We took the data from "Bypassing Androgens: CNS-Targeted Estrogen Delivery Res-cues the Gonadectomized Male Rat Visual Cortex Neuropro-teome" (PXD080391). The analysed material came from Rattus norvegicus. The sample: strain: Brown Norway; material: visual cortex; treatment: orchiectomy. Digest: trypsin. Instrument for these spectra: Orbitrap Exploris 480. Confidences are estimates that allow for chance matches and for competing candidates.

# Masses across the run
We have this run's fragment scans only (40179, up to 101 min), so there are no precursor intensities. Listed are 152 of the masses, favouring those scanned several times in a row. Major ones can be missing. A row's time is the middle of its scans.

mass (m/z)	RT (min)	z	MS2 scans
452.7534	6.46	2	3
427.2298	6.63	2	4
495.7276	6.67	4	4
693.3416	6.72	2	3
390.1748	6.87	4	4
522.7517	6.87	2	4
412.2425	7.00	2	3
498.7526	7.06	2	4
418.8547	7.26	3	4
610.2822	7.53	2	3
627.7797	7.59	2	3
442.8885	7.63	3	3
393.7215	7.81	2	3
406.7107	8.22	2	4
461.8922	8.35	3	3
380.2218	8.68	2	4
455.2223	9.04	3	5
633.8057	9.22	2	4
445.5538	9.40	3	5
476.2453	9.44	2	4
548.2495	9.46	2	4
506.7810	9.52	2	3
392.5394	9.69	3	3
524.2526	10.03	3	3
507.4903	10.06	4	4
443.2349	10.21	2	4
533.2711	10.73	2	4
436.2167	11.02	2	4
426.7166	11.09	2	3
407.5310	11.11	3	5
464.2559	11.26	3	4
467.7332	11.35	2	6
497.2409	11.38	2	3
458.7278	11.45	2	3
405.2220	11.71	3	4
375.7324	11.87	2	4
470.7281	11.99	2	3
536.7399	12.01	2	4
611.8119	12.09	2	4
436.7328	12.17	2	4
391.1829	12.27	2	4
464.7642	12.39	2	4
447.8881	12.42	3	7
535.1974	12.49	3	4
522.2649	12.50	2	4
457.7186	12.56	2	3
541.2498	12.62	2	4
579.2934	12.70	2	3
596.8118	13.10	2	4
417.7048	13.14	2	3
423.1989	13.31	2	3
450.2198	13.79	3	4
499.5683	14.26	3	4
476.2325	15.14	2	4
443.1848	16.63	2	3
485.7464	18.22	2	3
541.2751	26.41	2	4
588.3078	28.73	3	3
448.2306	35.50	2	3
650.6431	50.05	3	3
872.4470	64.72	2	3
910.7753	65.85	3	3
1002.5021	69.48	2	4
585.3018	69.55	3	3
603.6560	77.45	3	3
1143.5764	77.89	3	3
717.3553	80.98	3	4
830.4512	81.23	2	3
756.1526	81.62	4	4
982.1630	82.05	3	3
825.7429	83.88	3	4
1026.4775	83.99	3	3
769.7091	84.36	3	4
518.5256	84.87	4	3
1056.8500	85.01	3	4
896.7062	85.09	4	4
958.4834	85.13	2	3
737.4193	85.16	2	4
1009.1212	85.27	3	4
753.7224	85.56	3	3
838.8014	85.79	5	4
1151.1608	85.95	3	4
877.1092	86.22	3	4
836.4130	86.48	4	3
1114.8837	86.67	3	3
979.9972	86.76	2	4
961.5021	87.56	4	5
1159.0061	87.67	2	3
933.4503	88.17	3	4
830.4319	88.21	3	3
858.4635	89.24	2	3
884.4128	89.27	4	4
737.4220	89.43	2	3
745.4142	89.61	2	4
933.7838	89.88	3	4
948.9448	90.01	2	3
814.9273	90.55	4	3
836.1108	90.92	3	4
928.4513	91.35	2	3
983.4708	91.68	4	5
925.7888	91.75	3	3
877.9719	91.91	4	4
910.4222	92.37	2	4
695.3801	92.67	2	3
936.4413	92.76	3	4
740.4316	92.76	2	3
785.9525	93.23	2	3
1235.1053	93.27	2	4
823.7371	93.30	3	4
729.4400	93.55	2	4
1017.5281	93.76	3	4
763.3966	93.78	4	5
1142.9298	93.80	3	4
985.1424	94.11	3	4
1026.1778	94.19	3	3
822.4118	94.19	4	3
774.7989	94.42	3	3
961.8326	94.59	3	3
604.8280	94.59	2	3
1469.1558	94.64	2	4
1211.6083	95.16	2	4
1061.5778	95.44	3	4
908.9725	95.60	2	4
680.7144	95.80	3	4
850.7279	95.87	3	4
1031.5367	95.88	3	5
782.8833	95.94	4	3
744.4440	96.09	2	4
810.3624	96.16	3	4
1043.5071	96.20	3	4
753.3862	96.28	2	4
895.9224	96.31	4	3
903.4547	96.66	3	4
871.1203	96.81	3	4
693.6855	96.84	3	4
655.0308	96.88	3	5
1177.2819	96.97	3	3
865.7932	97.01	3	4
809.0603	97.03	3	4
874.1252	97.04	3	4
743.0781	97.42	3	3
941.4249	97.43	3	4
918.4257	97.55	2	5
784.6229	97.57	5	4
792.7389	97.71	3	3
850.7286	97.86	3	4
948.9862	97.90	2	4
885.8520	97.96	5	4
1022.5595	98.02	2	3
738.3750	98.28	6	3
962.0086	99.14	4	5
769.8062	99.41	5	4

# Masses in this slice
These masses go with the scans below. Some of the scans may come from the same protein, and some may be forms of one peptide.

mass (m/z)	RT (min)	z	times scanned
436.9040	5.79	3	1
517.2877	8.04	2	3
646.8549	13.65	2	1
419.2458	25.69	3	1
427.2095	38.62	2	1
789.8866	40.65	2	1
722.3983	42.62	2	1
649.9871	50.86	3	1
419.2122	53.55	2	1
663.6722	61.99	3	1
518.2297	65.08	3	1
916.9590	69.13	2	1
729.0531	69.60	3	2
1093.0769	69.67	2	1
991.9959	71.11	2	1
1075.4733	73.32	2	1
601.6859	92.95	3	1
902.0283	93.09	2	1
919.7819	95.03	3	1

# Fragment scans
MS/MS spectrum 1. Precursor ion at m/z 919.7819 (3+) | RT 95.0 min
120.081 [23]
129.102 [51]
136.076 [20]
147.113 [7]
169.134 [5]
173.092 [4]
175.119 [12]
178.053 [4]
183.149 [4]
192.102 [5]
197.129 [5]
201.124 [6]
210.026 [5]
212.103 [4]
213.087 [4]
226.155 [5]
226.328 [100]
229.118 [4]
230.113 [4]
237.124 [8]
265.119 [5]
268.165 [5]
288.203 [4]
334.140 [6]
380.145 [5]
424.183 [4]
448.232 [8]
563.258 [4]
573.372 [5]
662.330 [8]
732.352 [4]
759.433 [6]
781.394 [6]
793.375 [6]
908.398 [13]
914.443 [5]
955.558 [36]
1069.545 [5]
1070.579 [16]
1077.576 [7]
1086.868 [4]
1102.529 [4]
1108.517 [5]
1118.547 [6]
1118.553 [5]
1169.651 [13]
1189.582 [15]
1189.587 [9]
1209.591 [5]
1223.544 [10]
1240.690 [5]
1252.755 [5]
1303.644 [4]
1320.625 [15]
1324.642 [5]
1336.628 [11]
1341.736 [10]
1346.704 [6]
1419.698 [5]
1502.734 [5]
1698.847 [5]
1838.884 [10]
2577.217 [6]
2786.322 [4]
Leading candidate: YTSLLADKVGC(cam)NVLDTVDMVDC(cam)LR, 90%
Fragment assignments: 136.076 -> Imm-Y | 175.119 -> y1+ | 237.124 -> a2+ | 265.119 -> b2+ | 288.203 -> y2+ | 334.140 -> b3-H2O+ | 448.232 -> y3+ | 563.258 -> y4+ | 662.330 -> y5+ | 793.375 -> y6+ | 908.398 -> y7+ | 1108.517 -> y9+ | 1223.544 -> y10+ | 1336.628 -> y11+ | 2577.217 -> y23-NH3+

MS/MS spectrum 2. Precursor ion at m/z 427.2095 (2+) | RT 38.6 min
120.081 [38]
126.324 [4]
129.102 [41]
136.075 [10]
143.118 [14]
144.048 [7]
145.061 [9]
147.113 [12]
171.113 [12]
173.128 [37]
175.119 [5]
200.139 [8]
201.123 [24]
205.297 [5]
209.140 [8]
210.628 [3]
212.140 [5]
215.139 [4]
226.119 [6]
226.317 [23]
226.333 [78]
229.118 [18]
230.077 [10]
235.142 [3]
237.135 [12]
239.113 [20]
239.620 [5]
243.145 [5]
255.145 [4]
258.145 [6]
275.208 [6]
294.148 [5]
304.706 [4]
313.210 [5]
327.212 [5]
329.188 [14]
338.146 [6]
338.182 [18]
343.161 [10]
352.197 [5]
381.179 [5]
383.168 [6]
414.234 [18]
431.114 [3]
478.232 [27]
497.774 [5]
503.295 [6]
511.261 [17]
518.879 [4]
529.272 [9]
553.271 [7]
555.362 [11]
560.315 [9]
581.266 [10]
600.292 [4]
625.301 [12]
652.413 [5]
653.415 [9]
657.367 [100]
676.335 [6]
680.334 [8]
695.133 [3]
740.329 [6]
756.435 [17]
Leading candidate: LDFPSM(ox)K, 99%
Fragment assignments: 120.081 -> Imm-F | 129.102 -> y1-H2O+ | 147.113 -> y1+ | 201.123 -> a2+ | 229.118 -> b2+ | 239.620 -> y4++ | 294.148 -> y2+ | 381.179 -> y3+ | 414.234 -> y4-CH4SO+ | 478.232 -> y4+ | 625.301 -> y5+ | 740.329 -> y6+
Probably co-isolated: IGSLDNITHVPGGGNKK (4+), giving 171.113 -> b2+ | 258.145 -> b3+ | 275.208 -> y2+ | 503.295 -> y5+ | 560.315 -> y6+ | 657.367 -> y7+ | 756.435 -> y8+

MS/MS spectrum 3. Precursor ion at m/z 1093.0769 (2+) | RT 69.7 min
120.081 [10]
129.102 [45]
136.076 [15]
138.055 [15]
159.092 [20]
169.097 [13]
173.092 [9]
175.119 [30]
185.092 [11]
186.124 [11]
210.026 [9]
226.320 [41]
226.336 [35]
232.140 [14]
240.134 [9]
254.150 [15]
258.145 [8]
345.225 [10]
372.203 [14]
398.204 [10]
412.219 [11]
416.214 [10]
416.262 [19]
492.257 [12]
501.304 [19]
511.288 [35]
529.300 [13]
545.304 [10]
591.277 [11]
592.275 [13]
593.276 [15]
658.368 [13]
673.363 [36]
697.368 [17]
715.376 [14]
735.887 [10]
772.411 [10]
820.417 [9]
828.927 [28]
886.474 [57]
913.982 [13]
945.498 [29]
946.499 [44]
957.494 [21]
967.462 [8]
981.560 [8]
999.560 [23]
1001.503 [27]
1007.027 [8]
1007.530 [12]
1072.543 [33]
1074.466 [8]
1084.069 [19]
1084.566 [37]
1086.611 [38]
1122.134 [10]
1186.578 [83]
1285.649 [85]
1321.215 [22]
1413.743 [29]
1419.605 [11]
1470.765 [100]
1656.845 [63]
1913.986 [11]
Leading candidate: ATVSGLWGKVNADNVGAEALGR, 99%
Fragment assignments: 159.092 -> Imm-W | 173.092 -> b2+ | 175.119 -> y1+ | 186.124 -> int. GK | 232.140 -> y2+ | 240.134 -> int. SGL-H2O | 254.150 -> b3-H2O+ | 258.145 -> int. SGL | 345.225 -> y3+ | 372.203 -> int. WGK | 398.204 -> b5-H2O+ | 416.214 -> b5+ | 416.262 -> y4+ | 501.304 -> a6+ | 511.288 -> b6-H2O+ | 529.300 -> b6+ | 545.304 -> y5+ | 673.363 -> y7+ | 697.368 -> b7-H2O+ | 715.376 -> b7+ | 735.887 -> y15++ | 820.417 -> y16-NH3++ | 828.927 -> y16++ | 886.474 -> y9+ | 913.982 -> y18++ | 957.494 -> y19++ | 981.560 -> b10-H2O+ | 999.560 -> b10+ | 1001.503 -> y10+ | 1007.027 -> y20++ | 1007.530 -> y20++ isotope | 1072.543 -> y11+ | 1084.069 -> precursor-H2O++ | 1084.566 -> precursor-NH3++ | 1186.578 -> y12+ | 1285.649 -> y13+ | 1413.743 -> y14+ | 1470.765 -> y15+ | 1656.845 -> y16+ | 1913.986 -> y19+

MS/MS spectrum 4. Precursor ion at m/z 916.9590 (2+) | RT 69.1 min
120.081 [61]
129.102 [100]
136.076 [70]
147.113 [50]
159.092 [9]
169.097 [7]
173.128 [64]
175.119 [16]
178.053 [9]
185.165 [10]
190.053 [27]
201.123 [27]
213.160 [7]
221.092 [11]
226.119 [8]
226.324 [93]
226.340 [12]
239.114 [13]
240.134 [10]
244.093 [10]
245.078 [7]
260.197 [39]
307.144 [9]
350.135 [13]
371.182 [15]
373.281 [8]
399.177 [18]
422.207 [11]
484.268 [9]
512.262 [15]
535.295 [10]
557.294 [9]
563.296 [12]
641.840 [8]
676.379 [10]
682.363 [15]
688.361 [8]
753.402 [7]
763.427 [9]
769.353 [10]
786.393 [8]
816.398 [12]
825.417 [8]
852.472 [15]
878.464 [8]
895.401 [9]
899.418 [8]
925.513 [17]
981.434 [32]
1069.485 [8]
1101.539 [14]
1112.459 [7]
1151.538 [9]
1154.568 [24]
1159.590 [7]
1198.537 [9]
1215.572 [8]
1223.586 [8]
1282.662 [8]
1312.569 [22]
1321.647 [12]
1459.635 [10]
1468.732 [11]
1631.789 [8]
Leading candidate: GFGHIGIAVPDVYEAC(cam)K, 90%
Fragment assignments: 120.081 -> Imm-F | 129.102 -> y1-H2O+ | 136.076 -> Imm-Y | 147.113 -> y1+ | 307.144 -> y2+ | 371.182 -> a4+ | 399.177 -> b4+ | 484.268 -> a5+ | 512.262 -> b5+ | 682.363 -> b7+ | 753.402 -> b8+ | 769.353 -> y6+ | 786.393 -> y14++ | 852.472 -> b9+ | 981.434 -> y8+ | 1151.538 -> y10+ | 1321.647 -> y12+
Probably co-isolated: SIYGEKFEDENFILK (2+), giving 201.123 -> b2+ | 260.197 -> y2+ | 373.281 -> y3+ | 825.417 -> b7+ | 878.464 -> y7+ | 1069.485 -> b9+ | 1154.568 -> y9+ | 1282.662 -> y10+ | 1312.569 -> b11+ | 1459.635 -> b12+ | 1468.732 -> y12+ | 1631.789 -> y13+

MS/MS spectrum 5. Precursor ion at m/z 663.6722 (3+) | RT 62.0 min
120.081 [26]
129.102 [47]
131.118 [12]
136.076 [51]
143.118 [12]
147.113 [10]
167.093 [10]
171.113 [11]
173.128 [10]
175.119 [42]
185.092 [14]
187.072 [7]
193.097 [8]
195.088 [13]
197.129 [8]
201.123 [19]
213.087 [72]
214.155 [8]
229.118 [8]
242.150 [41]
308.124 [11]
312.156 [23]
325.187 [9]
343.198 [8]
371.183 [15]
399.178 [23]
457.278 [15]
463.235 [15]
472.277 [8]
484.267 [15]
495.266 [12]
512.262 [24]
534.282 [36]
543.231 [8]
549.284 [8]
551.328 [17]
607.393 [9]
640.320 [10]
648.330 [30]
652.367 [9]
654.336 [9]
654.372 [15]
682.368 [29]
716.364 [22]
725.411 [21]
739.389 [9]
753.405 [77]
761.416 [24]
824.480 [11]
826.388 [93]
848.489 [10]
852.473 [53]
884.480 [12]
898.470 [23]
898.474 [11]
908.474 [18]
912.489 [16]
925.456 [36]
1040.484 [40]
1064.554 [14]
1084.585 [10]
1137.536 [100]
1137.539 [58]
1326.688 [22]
Relative to scan 4, this peptide measures about 156.09 Da heavier. Recurring here: scan 4's b4+, b5+, b7+, b8+ and b9+. Shifted by that mass: scan 4's y6+ to 925.456 (y7+ here), y8+ to 1137.536 (y9+ here).
Leading candidate: GFGHIGIAVPDVYEAC(cam)KR, 99%
Fragment assignments: 120.081 -> Imm-F | 136.076 -> Imm-Y | 143.118 -> int. IG-CO | 167.093 -> int. GH-CO | 171.113 -> int. IG | 175.119 -> y1+ | 185.092 -> int. PD-CO | 195.088 -> int. GH | 197.129 -> int. VP | 213.087 -> int. PD | 242.150 -> int. GIA | 312.156 -> int. VPD | 371.183 -> a4+ | 399.178 -> b4+ | 463.235 -> y7++ | 484.267 -> a5+ | 512.262 -> b5+ | 534.282 -> y4+ | 654.372 -> a7+ | 682.368 -> b7+ | 725.411 -> a8+ | 753.405 -> b8+ | 824.480 -> a9+ | 826.388 -> y6+ | 852.473 -> b9+ | 925.456 -> y7+ | 1040.484 -> y8+ | 1064.554 -> b11+ | 1137.536 -> y9+ | 1326.688 -> b13+

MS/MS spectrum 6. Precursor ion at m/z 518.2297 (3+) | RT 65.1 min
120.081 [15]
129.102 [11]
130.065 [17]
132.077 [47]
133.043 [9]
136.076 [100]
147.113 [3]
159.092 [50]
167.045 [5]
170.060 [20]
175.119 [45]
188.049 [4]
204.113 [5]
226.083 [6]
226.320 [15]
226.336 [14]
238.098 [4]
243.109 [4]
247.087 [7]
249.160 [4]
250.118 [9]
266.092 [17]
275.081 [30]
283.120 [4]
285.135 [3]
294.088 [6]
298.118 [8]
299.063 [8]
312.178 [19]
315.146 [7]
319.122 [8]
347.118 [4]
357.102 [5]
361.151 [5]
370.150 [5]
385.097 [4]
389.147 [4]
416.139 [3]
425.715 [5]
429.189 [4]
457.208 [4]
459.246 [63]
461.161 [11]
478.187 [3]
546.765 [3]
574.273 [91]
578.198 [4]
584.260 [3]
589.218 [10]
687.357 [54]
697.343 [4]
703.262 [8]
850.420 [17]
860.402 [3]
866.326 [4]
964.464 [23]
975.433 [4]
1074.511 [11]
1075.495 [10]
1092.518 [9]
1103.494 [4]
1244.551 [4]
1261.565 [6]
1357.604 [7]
Leading candidate: NC(cam)WQNYLDFHR, 99%
Fragment assignments: 120.081 -> Imm-F | 133.043 -> Imm-C(cam) | 136.076 -> Imm-Y | 159.092 -> Imm-W | 175.119 -> y1+ | 243.109 -> int. QN | 247.087 -> a2+ | 275.081 -> b2+ | 285.135 -> int. FH | 312.178 -> y2+ | 315.146 -> int. WQ | 319.122 -> int. C(cam)W-CO | 347.118 -> int. C(cam)W | 425.715 -> y6++ | 429.189 -> int. WQN | 459.246 -> y3+ | 461.161 -> b3+ | 546.765 -> y8++ | 574.273 -> y4+ | 589.218 -> b4+ | 687.357 -> y5+ | 703.262 -> b5+ | 850.420 -> y6+ | 866.326 -> b6+ | 964.464 -> y7+ | 1074.511 -> y8-H2O+ | 1075.495 -> y8-NH3+ | 1092.518 -> y8+ | 1261.565 -> y9-NH3+

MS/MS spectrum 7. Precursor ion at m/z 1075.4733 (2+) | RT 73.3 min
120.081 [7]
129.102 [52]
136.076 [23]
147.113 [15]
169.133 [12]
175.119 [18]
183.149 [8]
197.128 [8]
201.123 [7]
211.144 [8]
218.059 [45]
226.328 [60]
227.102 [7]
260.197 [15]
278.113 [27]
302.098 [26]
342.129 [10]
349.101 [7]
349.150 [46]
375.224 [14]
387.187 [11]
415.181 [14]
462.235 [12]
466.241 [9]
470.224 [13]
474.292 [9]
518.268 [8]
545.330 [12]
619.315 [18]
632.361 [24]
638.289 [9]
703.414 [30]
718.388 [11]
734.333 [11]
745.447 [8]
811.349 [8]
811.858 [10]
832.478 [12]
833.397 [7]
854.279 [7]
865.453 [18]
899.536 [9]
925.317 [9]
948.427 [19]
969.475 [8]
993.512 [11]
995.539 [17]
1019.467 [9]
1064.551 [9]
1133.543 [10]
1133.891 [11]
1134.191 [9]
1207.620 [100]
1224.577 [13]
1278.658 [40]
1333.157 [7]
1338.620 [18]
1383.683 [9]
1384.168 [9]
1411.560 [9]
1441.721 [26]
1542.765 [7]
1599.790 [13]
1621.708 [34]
Leading candidate: GC(cam)MSDGTYAPDYSLSAVDLK, 99%
Fragment assignments: 129.102 -> y1-H2O+ | 136.076 -> Imm-Y | 147.113 -> y1+ | 218.059 -> b2+ | 260.197 -> y2+ | 349.101 -> b3+ | 375.224 -> y3+ | 474.292 -> y4+ | 545.330 -> y5+ | 632.361 -> y6+ | 745.447 -> y7+ | 832.478 -> y8+ | 854.279 -> b8-H2O+ | 925.317 -> b9-H2O+ | 995.539 -> y9+ | 1207.620 -> y11+ | 1278.658 -> y12+ | 1441.721 -> y13+ | 1542.765 -> y14+ | 1599.790 -> y15+

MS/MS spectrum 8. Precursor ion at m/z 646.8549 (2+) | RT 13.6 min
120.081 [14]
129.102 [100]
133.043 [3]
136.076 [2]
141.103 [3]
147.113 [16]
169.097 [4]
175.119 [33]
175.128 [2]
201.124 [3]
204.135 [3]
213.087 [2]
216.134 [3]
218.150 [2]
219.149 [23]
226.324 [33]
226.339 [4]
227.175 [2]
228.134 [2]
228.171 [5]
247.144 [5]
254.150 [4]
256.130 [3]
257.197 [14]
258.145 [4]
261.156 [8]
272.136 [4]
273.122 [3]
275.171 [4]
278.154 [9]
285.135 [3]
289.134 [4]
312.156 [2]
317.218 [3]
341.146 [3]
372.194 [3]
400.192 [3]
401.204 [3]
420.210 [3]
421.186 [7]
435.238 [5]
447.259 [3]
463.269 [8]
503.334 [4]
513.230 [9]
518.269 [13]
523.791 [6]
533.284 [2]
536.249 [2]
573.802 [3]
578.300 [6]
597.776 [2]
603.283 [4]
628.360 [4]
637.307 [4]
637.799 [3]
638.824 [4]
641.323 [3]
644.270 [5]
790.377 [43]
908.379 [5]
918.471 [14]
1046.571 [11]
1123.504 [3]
Leading candidate: FVKKPDDGKMK, 99%
Fragment assignments: 120.081 -> Imm-F | 129.102 -> y1-H2O+ | 147.113 -> y1+ | 219.149 -> a2+ | 247.144 -> b2+ | 278.154 -> y2+ | 463.269 -> y4+ | 503.334 -> b4+ | 513.230 -> int. PDDGK | 523.791 -> y9++ | 573.802 -> b10++ | 578.300 -> y5+ | 644.270 -> int. PDDGKM | 790.377 -> y7+ | 918.471 -> y8+ | 1046.571 -> y9+

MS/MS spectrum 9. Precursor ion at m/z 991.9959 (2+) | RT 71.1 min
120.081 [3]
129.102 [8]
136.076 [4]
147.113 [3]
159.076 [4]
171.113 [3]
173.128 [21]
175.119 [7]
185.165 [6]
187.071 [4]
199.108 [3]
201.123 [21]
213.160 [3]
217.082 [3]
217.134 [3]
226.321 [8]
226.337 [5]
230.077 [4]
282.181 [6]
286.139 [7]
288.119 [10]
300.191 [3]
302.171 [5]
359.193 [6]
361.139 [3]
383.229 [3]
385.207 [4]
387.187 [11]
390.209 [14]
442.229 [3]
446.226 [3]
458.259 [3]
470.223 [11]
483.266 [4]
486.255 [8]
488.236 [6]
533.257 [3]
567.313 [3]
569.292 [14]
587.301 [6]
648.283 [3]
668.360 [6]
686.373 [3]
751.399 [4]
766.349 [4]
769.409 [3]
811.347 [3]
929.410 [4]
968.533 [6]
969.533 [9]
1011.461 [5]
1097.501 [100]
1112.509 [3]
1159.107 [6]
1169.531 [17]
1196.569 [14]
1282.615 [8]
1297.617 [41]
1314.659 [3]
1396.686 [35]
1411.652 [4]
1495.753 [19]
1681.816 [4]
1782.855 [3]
Leading candidate: TVTN(deam)AVVTVPAYFNDSQR, 98%
Fragment assignments: 120.081 -> Imm-F | 136.076 -> Imm-Y | 159.076 -> int. N(deam)A-CO | 171.113 -> int. AV | 173.128 -> a2+ | 175.119 -> y1+ | 187.071 -> int. N(deam)A | 201.123 -> b2+ | 217.082 -> int. TN(deam) | 230.077 -> int. ND | 282.181 -> int. VVT-H2O | 286.139 -> int. N(deam)AV | 288.119 -> int. TN(deam)A | 300.191 -> int. VVT | 302.171 -> b3+ | 385.207 -> int. N(deam)AVV | 387.187 -> int. VTN(deam)A | 390.209 -> y3+ | 470.223 -> b5-H2O+ | 488.236 -> b5+ | 569.292 -> b6-H2O+ | 587.301 -> b6+ | 668.360 -> b7-H2O+ | 686.373 -> b7+ | 766.349 -> y6+ | 769.409 -> b8-H2O+ | 929.410 -> y7+ | 1097.501 -> y9+ | 1196.569 -> y10+ | 1297.617 -> y11+ | 1396.686 -> y12+ | 1495.753 -> y13+ | 1681.816 -> y15+ | 1782.855 -> y16+

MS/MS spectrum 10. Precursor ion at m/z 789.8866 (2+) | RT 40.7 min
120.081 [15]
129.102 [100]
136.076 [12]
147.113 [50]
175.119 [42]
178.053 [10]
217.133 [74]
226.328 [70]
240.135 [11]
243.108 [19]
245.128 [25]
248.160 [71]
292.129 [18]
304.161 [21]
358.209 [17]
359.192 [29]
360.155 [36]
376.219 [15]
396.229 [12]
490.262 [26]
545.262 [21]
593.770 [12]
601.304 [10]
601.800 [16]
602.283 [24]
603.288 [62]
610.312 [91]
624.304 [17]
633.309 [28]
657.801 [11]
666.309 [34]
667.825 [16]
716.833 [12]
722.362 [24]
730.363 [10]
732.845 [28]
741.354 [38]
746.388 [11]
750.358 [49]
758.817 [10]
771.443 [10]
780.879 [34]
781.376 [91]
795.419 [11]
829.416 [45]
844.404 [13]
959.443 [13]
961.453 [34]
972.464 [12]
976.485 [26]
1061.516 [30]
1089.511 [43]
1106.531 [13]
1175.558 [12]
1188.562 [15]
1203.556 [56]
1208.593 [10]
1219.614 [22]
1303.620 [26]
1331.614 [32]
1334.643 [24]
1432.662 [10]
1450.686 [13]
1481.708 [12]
Leading candidate: PFDSRFPNQNQTK, 99%
Fragment assignments: 120.081 -> Imm-F | 129.102 -> y1-H2O+ | 147.113 -> y1+ | 217.133 -> a2+ | 243.108 -> int. NQ | 245.128 -> b2+ | 248.160 -> y2+ | 358.209 -> y3-H2O+ | 359.192 -> y3-NH3+ | 360.155 -> b3+ | 376.219 -> y3+ | 490.262 -> y4+ | 545.262 -> b9++ | 593.770 -> b10-NH3++ | 601.800 -> y10-NH3++ | 602.283 -> b10++ | 603.288 -> b5+ | 610.312 -> y10++ | 657.801 -> b11-NH3++ | 666.309 -> b11++ | 667.825 -> y11++ | 716.833 -> b12++ | 722.362 -> a6+ | 732.845 -> y12-NH3++ | 741.354 -> y12++ | 750.358 -> b6+ | 780.879 -> precursor-H2O++ | 781.376 -> precursor-NH3++ | 829.416 -> y7+ | 961.453 -> b8+ | 976.485 -> y8+ | 1061.516 -> a9+ | 1089.511 -> b9+ | 1175.558 -> a10+ | 1203.556 -> b10+ | 1219.614 -> y10+ | 1303.620 -> a11+ | 1331.614 -> b11+ | 1334.643 -> y11+ | 1432.662 -> b12+ | 1481.708 -> y12+

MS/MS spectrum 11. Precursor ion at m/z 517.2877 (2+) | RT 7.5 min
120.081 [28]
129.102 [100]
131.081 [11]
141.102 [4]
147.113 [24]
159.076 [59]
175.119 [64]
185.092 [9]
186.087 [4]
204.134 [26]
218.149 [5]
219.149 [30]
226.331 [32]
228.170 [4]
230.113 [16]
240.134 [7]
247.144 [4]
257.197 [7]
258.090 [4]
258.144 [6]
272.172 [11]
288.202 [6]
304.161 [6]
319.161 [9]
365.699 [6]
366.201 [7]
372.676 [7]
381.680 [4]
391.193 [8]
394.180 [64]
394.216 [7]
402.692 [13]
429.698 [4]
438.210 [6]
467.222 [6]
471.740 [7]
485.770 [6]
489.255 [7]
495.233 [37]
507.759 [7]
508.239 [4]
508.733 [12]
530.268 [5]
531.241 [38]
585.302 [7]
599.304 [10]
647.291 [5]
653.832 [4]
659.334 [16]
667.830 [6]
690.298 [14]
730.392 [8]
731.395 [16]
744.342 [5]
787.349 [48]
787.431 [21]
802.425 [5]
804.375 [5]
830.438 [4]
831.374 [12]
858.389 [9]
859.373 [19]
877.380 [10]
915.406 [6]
Relative to scan 8, this peptide measures about 259.13 Da lighter. The peaks in common include that scan's b2+ and y1+. Shifted by that mass: that scan's y4+ to 204.134 (y2+ here), y5+ to 319.161 (y3+ here), y7+ to 531.241 (y5+ here), y8+ to 659.334 (y6+ here), y9+ to 787.431 (y7+ here).
Leading candidate: FVKKPDDGK, 99%
Fragment assignments: 120.081 -> Imm-F | 129.102 -> y1-H2O+ | 147.113 -> y1+ | 204.134 -> y2+ | 219.149 -> a2+ | 247.144 -> b2+ | 319.161 -> y3+ | 394.216 -> y7++ | 531.241 -> y5+ | 659.334 -> y6+ | 787.431 -> y7+ | 830.438 -> b7+

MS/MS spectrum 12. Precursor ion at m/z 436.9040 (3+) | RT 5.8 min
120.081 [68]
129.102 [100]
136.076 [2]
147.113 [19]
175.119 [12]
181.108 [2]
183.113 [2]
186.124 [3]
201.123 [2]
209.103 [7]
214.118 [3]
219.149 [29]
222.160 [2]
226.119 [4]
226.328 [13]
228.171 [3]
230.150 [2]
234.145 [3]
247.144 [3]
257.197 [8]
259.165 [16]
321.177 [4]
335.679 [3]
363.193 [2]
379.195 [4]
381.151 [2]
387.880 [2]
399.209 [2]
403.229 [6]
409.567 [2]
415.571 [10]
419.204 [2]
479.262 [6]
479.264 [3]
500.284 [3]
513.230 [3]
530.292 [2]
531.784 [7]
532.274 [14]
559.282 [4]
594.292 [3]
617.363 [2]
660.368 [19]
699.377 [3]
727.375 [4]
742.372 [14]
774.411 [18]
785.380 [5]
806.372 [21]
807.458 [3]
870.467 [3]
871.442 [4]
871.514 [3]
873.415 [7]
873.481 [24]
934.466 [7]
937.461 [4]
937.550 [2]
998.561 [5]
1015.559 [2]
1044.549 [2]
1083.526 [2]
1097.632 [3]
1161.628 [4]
Compared with scan 8, this peptide measures about 15.99 Da heavier. Shared peaks include that scan's b2+ and y1+. Moved by the same mass, divided by the ion's charge: scan 8's y4+ to 479.264, y5+ to 594.292, y7+ to 806.372, y8+ to 934.466, y9++ to 531.784.
Leading candidate: FVKKPDDGKM(ox)K, 99%
Fragment assignments: 120.081 -> Imm-F | 129.102 -> y1-H2O+ | 147.113 -> y1+ | 219.149 -> a2+ | 230.150 -> y2-CH4SO+ | 247.144 -> b2+ | 387.880 -> y10+++ | 415.571 -> precursor-CH4SO+++ | 479.264 -> y4+ | 513.230 -> int. PDDGK | 530.292 -> y5-CH4SO+ | 531.784 -> y9++ | 594.292 -> y5+ | 742.372 -> y7-CH4SO+ | 806.372 -> y7+ | 870.467 -> y8-CH4SO+ | 934.466 -> y8+ | 998.561 -> y9-CH4SO+ | 1015.559 -> b9+ | 1044.549 -> y9-H2O+ | 1097.632 -> y10-CH4SO+ | 1161.628 -> y10+

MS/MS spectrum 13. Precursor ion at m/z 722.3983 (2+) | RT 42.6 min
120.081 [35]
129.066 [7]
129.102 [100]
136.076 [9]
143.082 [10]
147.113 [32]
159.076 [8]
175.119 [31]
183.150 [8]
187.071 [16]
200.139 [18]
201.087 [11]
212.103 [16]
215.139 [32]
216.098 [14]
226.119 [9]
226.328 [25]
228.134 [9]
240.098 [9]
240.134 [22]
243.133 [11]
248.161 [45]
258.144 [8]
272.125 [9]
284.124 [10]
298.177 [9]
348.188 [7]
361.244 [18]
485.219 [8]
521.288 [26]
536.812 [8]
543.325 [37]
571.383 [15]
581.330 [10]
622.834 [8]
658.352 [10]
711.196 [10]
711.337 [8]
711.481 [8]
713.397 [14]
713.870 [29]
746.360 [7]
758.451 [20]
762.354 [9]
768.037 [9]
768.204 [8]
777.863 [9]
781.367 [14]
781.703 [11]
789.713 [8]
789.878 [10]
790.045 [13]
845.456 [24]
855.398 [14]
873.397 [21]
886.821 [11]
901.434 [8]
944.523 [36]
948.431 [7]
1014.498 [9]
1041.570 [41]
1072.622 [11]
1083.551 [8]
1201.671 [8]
Leading candidate: ELEKVC(cam)NPIITK, 99%
Fragment assignments: 129.102 -> y1-H2O+ | 147.113 -> y1+ | 215.139 -> a2+ | 243.133 -> b2+ | 248.161 -> y2+ | 361.244 -> y3+ | 485.219 -> int. C(cam)NPI | 536.812 -> y9++ | 571.383 -> y5+ | 581.330 -> b5-H2O+ | 713.397 -> precursor-H2O++ | 845.456 -> y7+ | 855.398 -> b7-H2O+ | 944.523 -> y8+ | 1072.622 -> y9+ | 1083.551 -> b9+ | 1201.671 -> y10+

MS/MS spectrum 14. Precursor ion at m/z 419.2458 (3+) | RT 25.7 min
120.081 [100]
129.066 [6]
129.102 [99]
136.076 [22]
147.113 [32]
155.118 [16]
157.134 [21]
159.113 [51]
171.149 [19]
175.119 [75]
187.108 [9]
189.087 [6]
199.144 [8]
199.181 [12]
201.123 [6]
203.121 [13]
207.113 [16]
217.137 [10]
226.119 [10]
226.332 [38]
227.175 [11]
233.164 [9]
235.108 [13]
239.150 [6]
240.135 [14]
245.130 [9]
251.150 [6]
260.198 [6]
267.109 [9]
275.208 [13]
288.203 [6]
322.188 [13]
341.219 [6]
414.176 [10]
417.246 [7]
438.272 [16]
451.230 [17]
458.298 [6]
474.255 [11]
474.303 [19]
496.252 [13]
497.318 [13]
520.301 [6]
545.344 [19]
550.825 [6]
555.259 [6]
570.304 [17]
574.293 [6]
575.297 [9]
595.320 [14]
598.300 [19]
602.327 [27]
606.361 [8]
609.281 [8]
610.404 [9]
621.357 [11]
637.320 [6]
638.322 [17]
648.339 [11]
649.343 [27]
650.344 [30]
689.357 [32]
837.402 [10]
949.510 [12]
Leading candidate: AIHEFLAAQKK, 90%
Fragment assignments: 120.081 -> Imm-F | 129.102 -> y1-H2O+ | 147.113 -> y1+ | 157.134 -> a2+ | 226.119 -> b4++ | 275.208 -> y2+ | 322.188 -> b3+ | 414.176 -> int. HEF | 451.230 -> b4+ | 474.303 -> y4+ | 545.344 -> y5+ | 570.304 -> a5+ | 598.300 -> b5+

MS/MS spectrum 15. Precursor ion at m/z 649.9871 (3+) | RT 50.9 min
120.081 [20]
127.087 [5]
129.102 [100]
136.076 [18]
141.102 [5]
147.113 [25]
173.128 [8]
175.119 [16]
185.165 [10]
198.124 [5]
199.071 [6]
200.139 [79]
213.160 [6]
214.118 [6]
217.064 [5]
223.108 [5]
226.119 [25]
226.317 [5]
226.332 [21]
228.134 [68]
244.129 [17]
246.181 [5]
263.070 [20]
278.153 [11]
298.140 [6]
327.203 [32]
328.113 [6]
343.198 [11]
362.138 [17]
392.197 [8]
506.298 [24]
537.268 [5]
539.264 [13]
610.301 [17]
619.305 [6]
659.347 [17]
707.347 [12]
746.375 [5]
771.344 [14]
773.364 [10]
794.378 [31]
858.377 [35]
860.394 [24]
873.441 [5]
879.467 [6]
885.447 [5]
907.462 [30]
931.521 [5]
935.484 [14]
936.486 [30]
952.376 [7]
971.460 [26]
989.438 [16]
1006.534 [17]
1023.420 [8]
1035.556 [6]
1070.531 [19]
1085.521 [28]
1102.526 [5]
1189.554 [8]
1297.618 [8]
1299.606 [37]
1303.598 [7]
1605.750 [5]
Leading candidate: DKVSSKNSLESYAFNMK, 99%
Fragment assignments: 120.081 -> Imm-F | 129.102 -> y1-H2O+ | 136.076 -> Imm-Y | 147.113 -> y1+ | 226.119 -> b2-H2O+ | 244.129 -> b2+ | 278.153 -> y2+ | 343.198 -> b3+ | 392.197 -> y3+ | 539.264 -> y4+ | 610.301 -> y5+ | 707.347 -> y12-H2O++ | 773.364 -> y6+ | 794.378 -> y14-H2O++ | 860.394 -> y7+ | 989.438 -> y8+ | 1102.526 -> y9+ | 1189.554 -> y10+ | 1303.598 -> y11+ | 1605.750 -> y14+

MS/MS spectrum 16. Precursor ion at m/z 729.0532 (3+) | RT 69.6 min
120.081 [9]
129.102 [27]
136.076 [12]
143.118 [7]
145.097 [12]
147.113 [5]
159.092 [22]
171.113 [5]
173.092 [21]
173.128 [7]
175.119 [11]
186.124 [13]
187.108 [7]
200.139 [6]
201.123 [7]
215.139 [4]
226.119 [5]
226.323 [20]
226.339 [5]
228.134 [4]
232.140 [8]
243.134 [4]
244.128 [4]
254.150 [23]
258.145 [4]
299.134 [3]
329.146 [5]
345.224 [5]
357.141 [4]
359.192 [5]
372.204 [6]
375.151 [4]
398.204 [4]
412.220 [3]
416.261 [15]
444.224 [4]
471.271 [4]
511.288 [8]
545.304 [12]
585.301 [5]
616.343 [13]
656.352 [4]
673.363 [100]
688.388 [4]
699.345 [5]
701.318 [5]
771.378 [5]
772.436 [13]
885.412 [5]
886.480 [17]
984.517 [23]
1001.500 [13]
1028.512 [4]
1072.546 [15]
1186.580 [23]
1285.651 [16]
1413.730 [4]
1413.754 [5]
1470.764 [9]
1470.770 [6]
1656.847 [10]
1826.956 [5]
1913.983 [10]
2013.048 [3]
Same neutral mass as scan 3, in a different charge state and at about the same time. The peaks in common include scan 3's y10+, y11+, y12+, y13+, y14+, y15+, y16+ and y19+.
Leading candidate: ATVSGLWGKVNADNVGAEALGR, 99%
Fragment assignments: 143.118 -> int. GL-CO | 145.097 -> a2+ | 159.092 -> Imm-W | 171.113 -> int. GL | 173.092 -> b2+ | 173.128 -> int. TV-CO | 175.119 -> y1+ | 186.124 -> int. GK | 187.108 -> int. VS | 201.123 -> int. TV | 226.119 -> int. VSG-H2O | 228.134 -> int. VGA | 232.140 -> y2+ | 244.128 -> int. VSG | 254.150 -> b3-H2O+ | 258.145 -> int. SGL | 329.146 -> int. DNV | 345.224 -> y3+ | 359.192 -> b4+ | 372.204 -> int. WGK | 398.204 -> b5-H2O+ | 416.261 -> y4+ | 444.224 -> int. SGLW | 471.271 -> int. WGKV | 511.288 -> b6-H2O+ | 545.304 -> y5+ | 616.343 -> y6+ | 673.363 -> y7+ | 772.436 -> y8+ | 886.480 -> y9+ | 1001.500 -> y10+ | 1072.546 -> y11+ | 1186.580 -> y12+ | 1285.651 -> y13+ | 1413.754 -> y14+ | 1470.764 -> y15+ | 1656.847 -> y16+ | 1826.956 -> y18+ | 1913.983 -> y19+ | 2013.048 -> y20+

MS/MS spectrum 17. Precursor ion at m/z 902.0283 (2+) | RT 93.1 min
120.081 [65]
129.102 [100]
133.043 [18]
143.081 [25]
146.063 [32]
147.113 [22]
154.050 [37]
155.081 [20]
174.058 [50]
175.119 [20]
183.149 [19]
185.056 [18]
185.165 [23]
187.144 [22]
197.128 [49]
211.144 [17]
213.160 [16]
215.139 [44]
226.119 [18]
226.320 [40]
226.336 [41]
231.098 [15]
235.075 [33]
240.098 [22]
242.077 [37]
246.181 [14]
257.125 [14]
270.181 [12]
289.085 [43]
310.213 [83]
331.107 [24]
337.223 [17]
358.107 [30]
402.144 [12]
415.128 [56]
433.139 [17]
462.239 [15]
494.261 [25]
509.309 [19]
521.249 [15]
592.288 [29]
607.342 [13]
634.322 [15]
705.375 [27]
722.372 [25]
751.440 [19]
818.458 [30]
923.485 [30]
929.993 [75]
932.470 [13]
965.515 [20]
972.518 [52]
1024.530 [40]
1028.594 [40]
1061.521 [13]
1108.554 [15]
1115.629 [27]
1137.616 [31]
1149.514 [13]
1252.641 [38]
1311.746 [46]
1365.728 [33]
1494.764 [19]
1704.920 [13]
Leading candidate: VLGLTLLQKLDFPSMK, 90%
Fragment assignments: 120.081 -> Imm-F | 129.102 -> y1-H2O+ | 147.113 -> y1+ | 185.165 -> a2+ | 213.160 -> b2+ | 270.181 -> b3+ | 462.239 -> y4+ | 965.515 -> y8+
Probably co-isolated: LTLVC(cam)STAPGPLELDLTGDLESFKK (3+), giving 215.139 -> b2+ | 509.309 -> y4+ | 751.440 -> y6+ | 923.485 -> y8+ | 1024.530 -> y9+ | 1137.616 -> y10+ | 1252.641 -> y11+ | 1365.728 -> y12+ | 1494.764 -> y13+

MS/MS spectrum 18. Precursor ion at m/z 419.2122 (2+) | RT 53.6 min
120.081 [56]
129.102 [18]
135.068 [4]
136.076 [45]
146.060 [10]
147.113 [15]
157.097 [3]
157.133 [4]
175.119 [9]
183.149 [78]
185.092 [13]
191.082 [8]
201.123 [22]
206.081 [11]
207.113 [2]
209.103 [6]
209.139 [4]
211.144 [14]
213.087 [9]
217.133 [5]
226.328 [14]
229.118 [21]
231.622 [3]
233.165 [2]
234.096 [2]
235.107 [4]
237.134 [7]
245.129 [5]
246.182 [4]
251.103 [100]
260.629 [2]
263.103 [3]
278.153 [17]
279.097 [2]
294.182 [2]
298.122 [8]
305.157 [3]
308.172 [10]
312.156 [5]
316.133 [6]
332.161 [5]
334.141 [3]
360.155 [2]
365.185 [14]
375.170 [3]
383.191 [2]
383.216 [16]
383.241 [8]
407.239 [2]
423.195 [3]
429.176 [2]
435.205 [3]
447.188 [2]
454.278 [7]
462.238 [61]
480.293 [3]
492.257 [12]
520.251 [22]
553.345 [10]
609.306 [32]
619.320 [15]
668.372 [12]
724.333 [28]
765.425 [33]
Relative to scan 2, the neutral mass is about 15.99 Da lighter. The peaks in common include that scan's b2+ and y1+. Moved by the same mass, divided by the ion's charge: that scan's y2+ to 278.153, y3+ to 365.185, y4+ to 462.238, y4++ to 231.622, y5+ to 609.306.
Leading candidate: LDFPSMK, 99%
Fragment assignments: 120.081 -> Imm-F | 129.102 -> y1-H2O+ | 147.113 -> y1+ | 201.123 -> a2+ | 229.118 -> b2+ | 231.622 -> y4++ | 278.153 -> y2+ | 298.122 -> int. PSM-H2O | 305.157 -> y5++ | 316.133 -> int. PSM | 332.161 -> int. FPS | 360.155 -> int. DFP | 365.185 -> y3+ | 447.188 -> int. DFPS | 462.238 -> y4+ | 609.306 -> y5+ | 724.333 -> y6+
Probably co-isolated: DYPLPDVAHVK (3+), giving 246.182 -> y2+ | 279.097 -> b2+ | 383.241 -> y3+ | 454.278 -> y4+ | 553.345 -> y5+ | 668.372 -> y6+ | 765.425 -> y7+

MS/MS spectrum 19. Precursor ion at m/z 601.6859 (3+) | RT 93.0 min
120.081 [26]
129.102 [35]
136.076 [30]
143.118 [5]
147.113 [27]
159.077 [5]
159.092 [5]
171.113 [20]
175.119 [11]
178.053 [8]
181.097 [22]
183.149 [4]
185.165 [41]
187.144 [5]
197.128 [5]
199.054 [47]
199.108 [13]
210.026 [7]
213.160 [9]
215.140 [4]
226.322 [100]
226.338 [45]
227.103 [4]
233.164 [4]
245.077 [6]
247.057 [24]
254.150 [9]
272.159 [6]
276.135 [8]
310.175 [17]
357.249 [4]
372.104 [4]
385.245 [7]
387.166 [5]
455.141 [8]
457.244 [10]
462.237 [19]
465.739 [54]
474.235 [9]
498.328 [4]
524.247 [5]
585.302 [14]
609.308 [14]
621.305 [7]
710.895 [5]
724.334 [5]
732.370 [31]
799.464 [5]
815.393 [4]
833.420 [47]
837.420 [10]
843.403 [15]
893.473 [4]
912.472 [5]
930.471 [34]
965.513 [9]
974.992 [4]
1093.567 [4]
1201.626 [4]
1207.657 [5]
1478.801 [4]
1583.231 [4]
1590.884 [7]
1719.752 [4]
The same neutral mass as scan 17, at another charge and at about the same time. Recurring here: scan 17's b2+, y1+, y4+ and y8+.
Leading candidate: VLGLTLLQKLDFPSMK, 99%
Fragment assignments: 120.081 -> Imm-F | 129.102 -> y1-H2O+ | 147.113 -> y1+ | 185.165 -> a2+ | 213.160 -> b2+ | 462.237 -> y4+ | 609.308 -> y5+ | 710.895 -> y12++ | 724.334 -> y6+ | 837.420 -> y7+ | 965.513 -> y8+ | 1093.567 -> y9+ | 1590.884 -> y14+

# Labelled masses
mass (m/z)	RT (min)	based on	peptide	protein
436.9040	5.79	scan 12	FVKKPDDGKM(ox)K	Glo1
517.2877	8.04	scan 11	FVKKPDDGK	Glo1
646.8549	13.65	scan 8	FVKKPDDGKMK	Glo1
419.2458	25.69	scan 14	AIHEFLAAQKK	Bod1
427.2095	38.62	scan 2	LDFPSM(ox)K	Glo1
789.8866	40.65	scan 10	PFDSRFPNQNQTK	Cox6b1
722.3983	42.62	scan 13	ELEKVC(cam)NPIITK	Hspa8
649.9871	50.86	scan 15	DKVSSKNSLESYAFNMK	Hspa8
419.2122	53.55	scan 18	LDFPSMK	Glo1
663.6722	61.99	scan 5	GFGHIGIAVPDVYEAC(cam)KR	Glo1
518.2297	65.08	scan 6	NC(cam)WQNYLDFHR	Cox6b1
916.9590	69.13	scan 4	GFGHIGIAVPDVYEAC(cam)K	Glo1
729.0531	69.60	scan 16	ATVSGLWGKVNADNVGAEALGR	Hemoglobin subunit beta-2 (P11517) (or a close relative)
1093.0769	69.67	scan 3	ATVSGLWGKVNADNVGAEALGR	Hemoglobin subunit beta-2 (P11517) (or a close relative)
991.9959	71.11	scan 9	TVTN(deam)AVVTVPAYFNDSQR	Hspa8
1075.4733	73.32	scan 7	GC(cam)MSDGTYAPDYSLSAVDLK	Pde1a
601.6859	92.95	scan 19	VLGLTLLQKLDFPSMK	Glo1
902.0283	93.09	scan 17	VLGLTLLQKLDFPSMK	Glo1
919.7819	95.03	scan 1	YTSLLADKVGC(cam)NVLDTVDMVDC(cam)LR	Nlgn3

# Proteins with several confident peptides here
- Scans 2, 4, 5, 8, 11, 12, 17, 18 and 19: 6 peptides of Lactoylglutathione lyase (Glo1, Q6P7Q4). These scans cover residues 52-67, 124-141 and 149-159 of its 184 residues.
- Scans 6 and 10: 2 peptides of Cytochrome c oxidase subunit 6B1 (Cox6b1, A6JA04). These scans cover residues 16-39 of its 85 residues.
- Scans 9, 13 and 15: 3 peptides of Heat shock cognate 71 kDa protein (Hspa8, P63018). These scans cover residues 138-155, 534-550 and 598-609 of its 646 residues.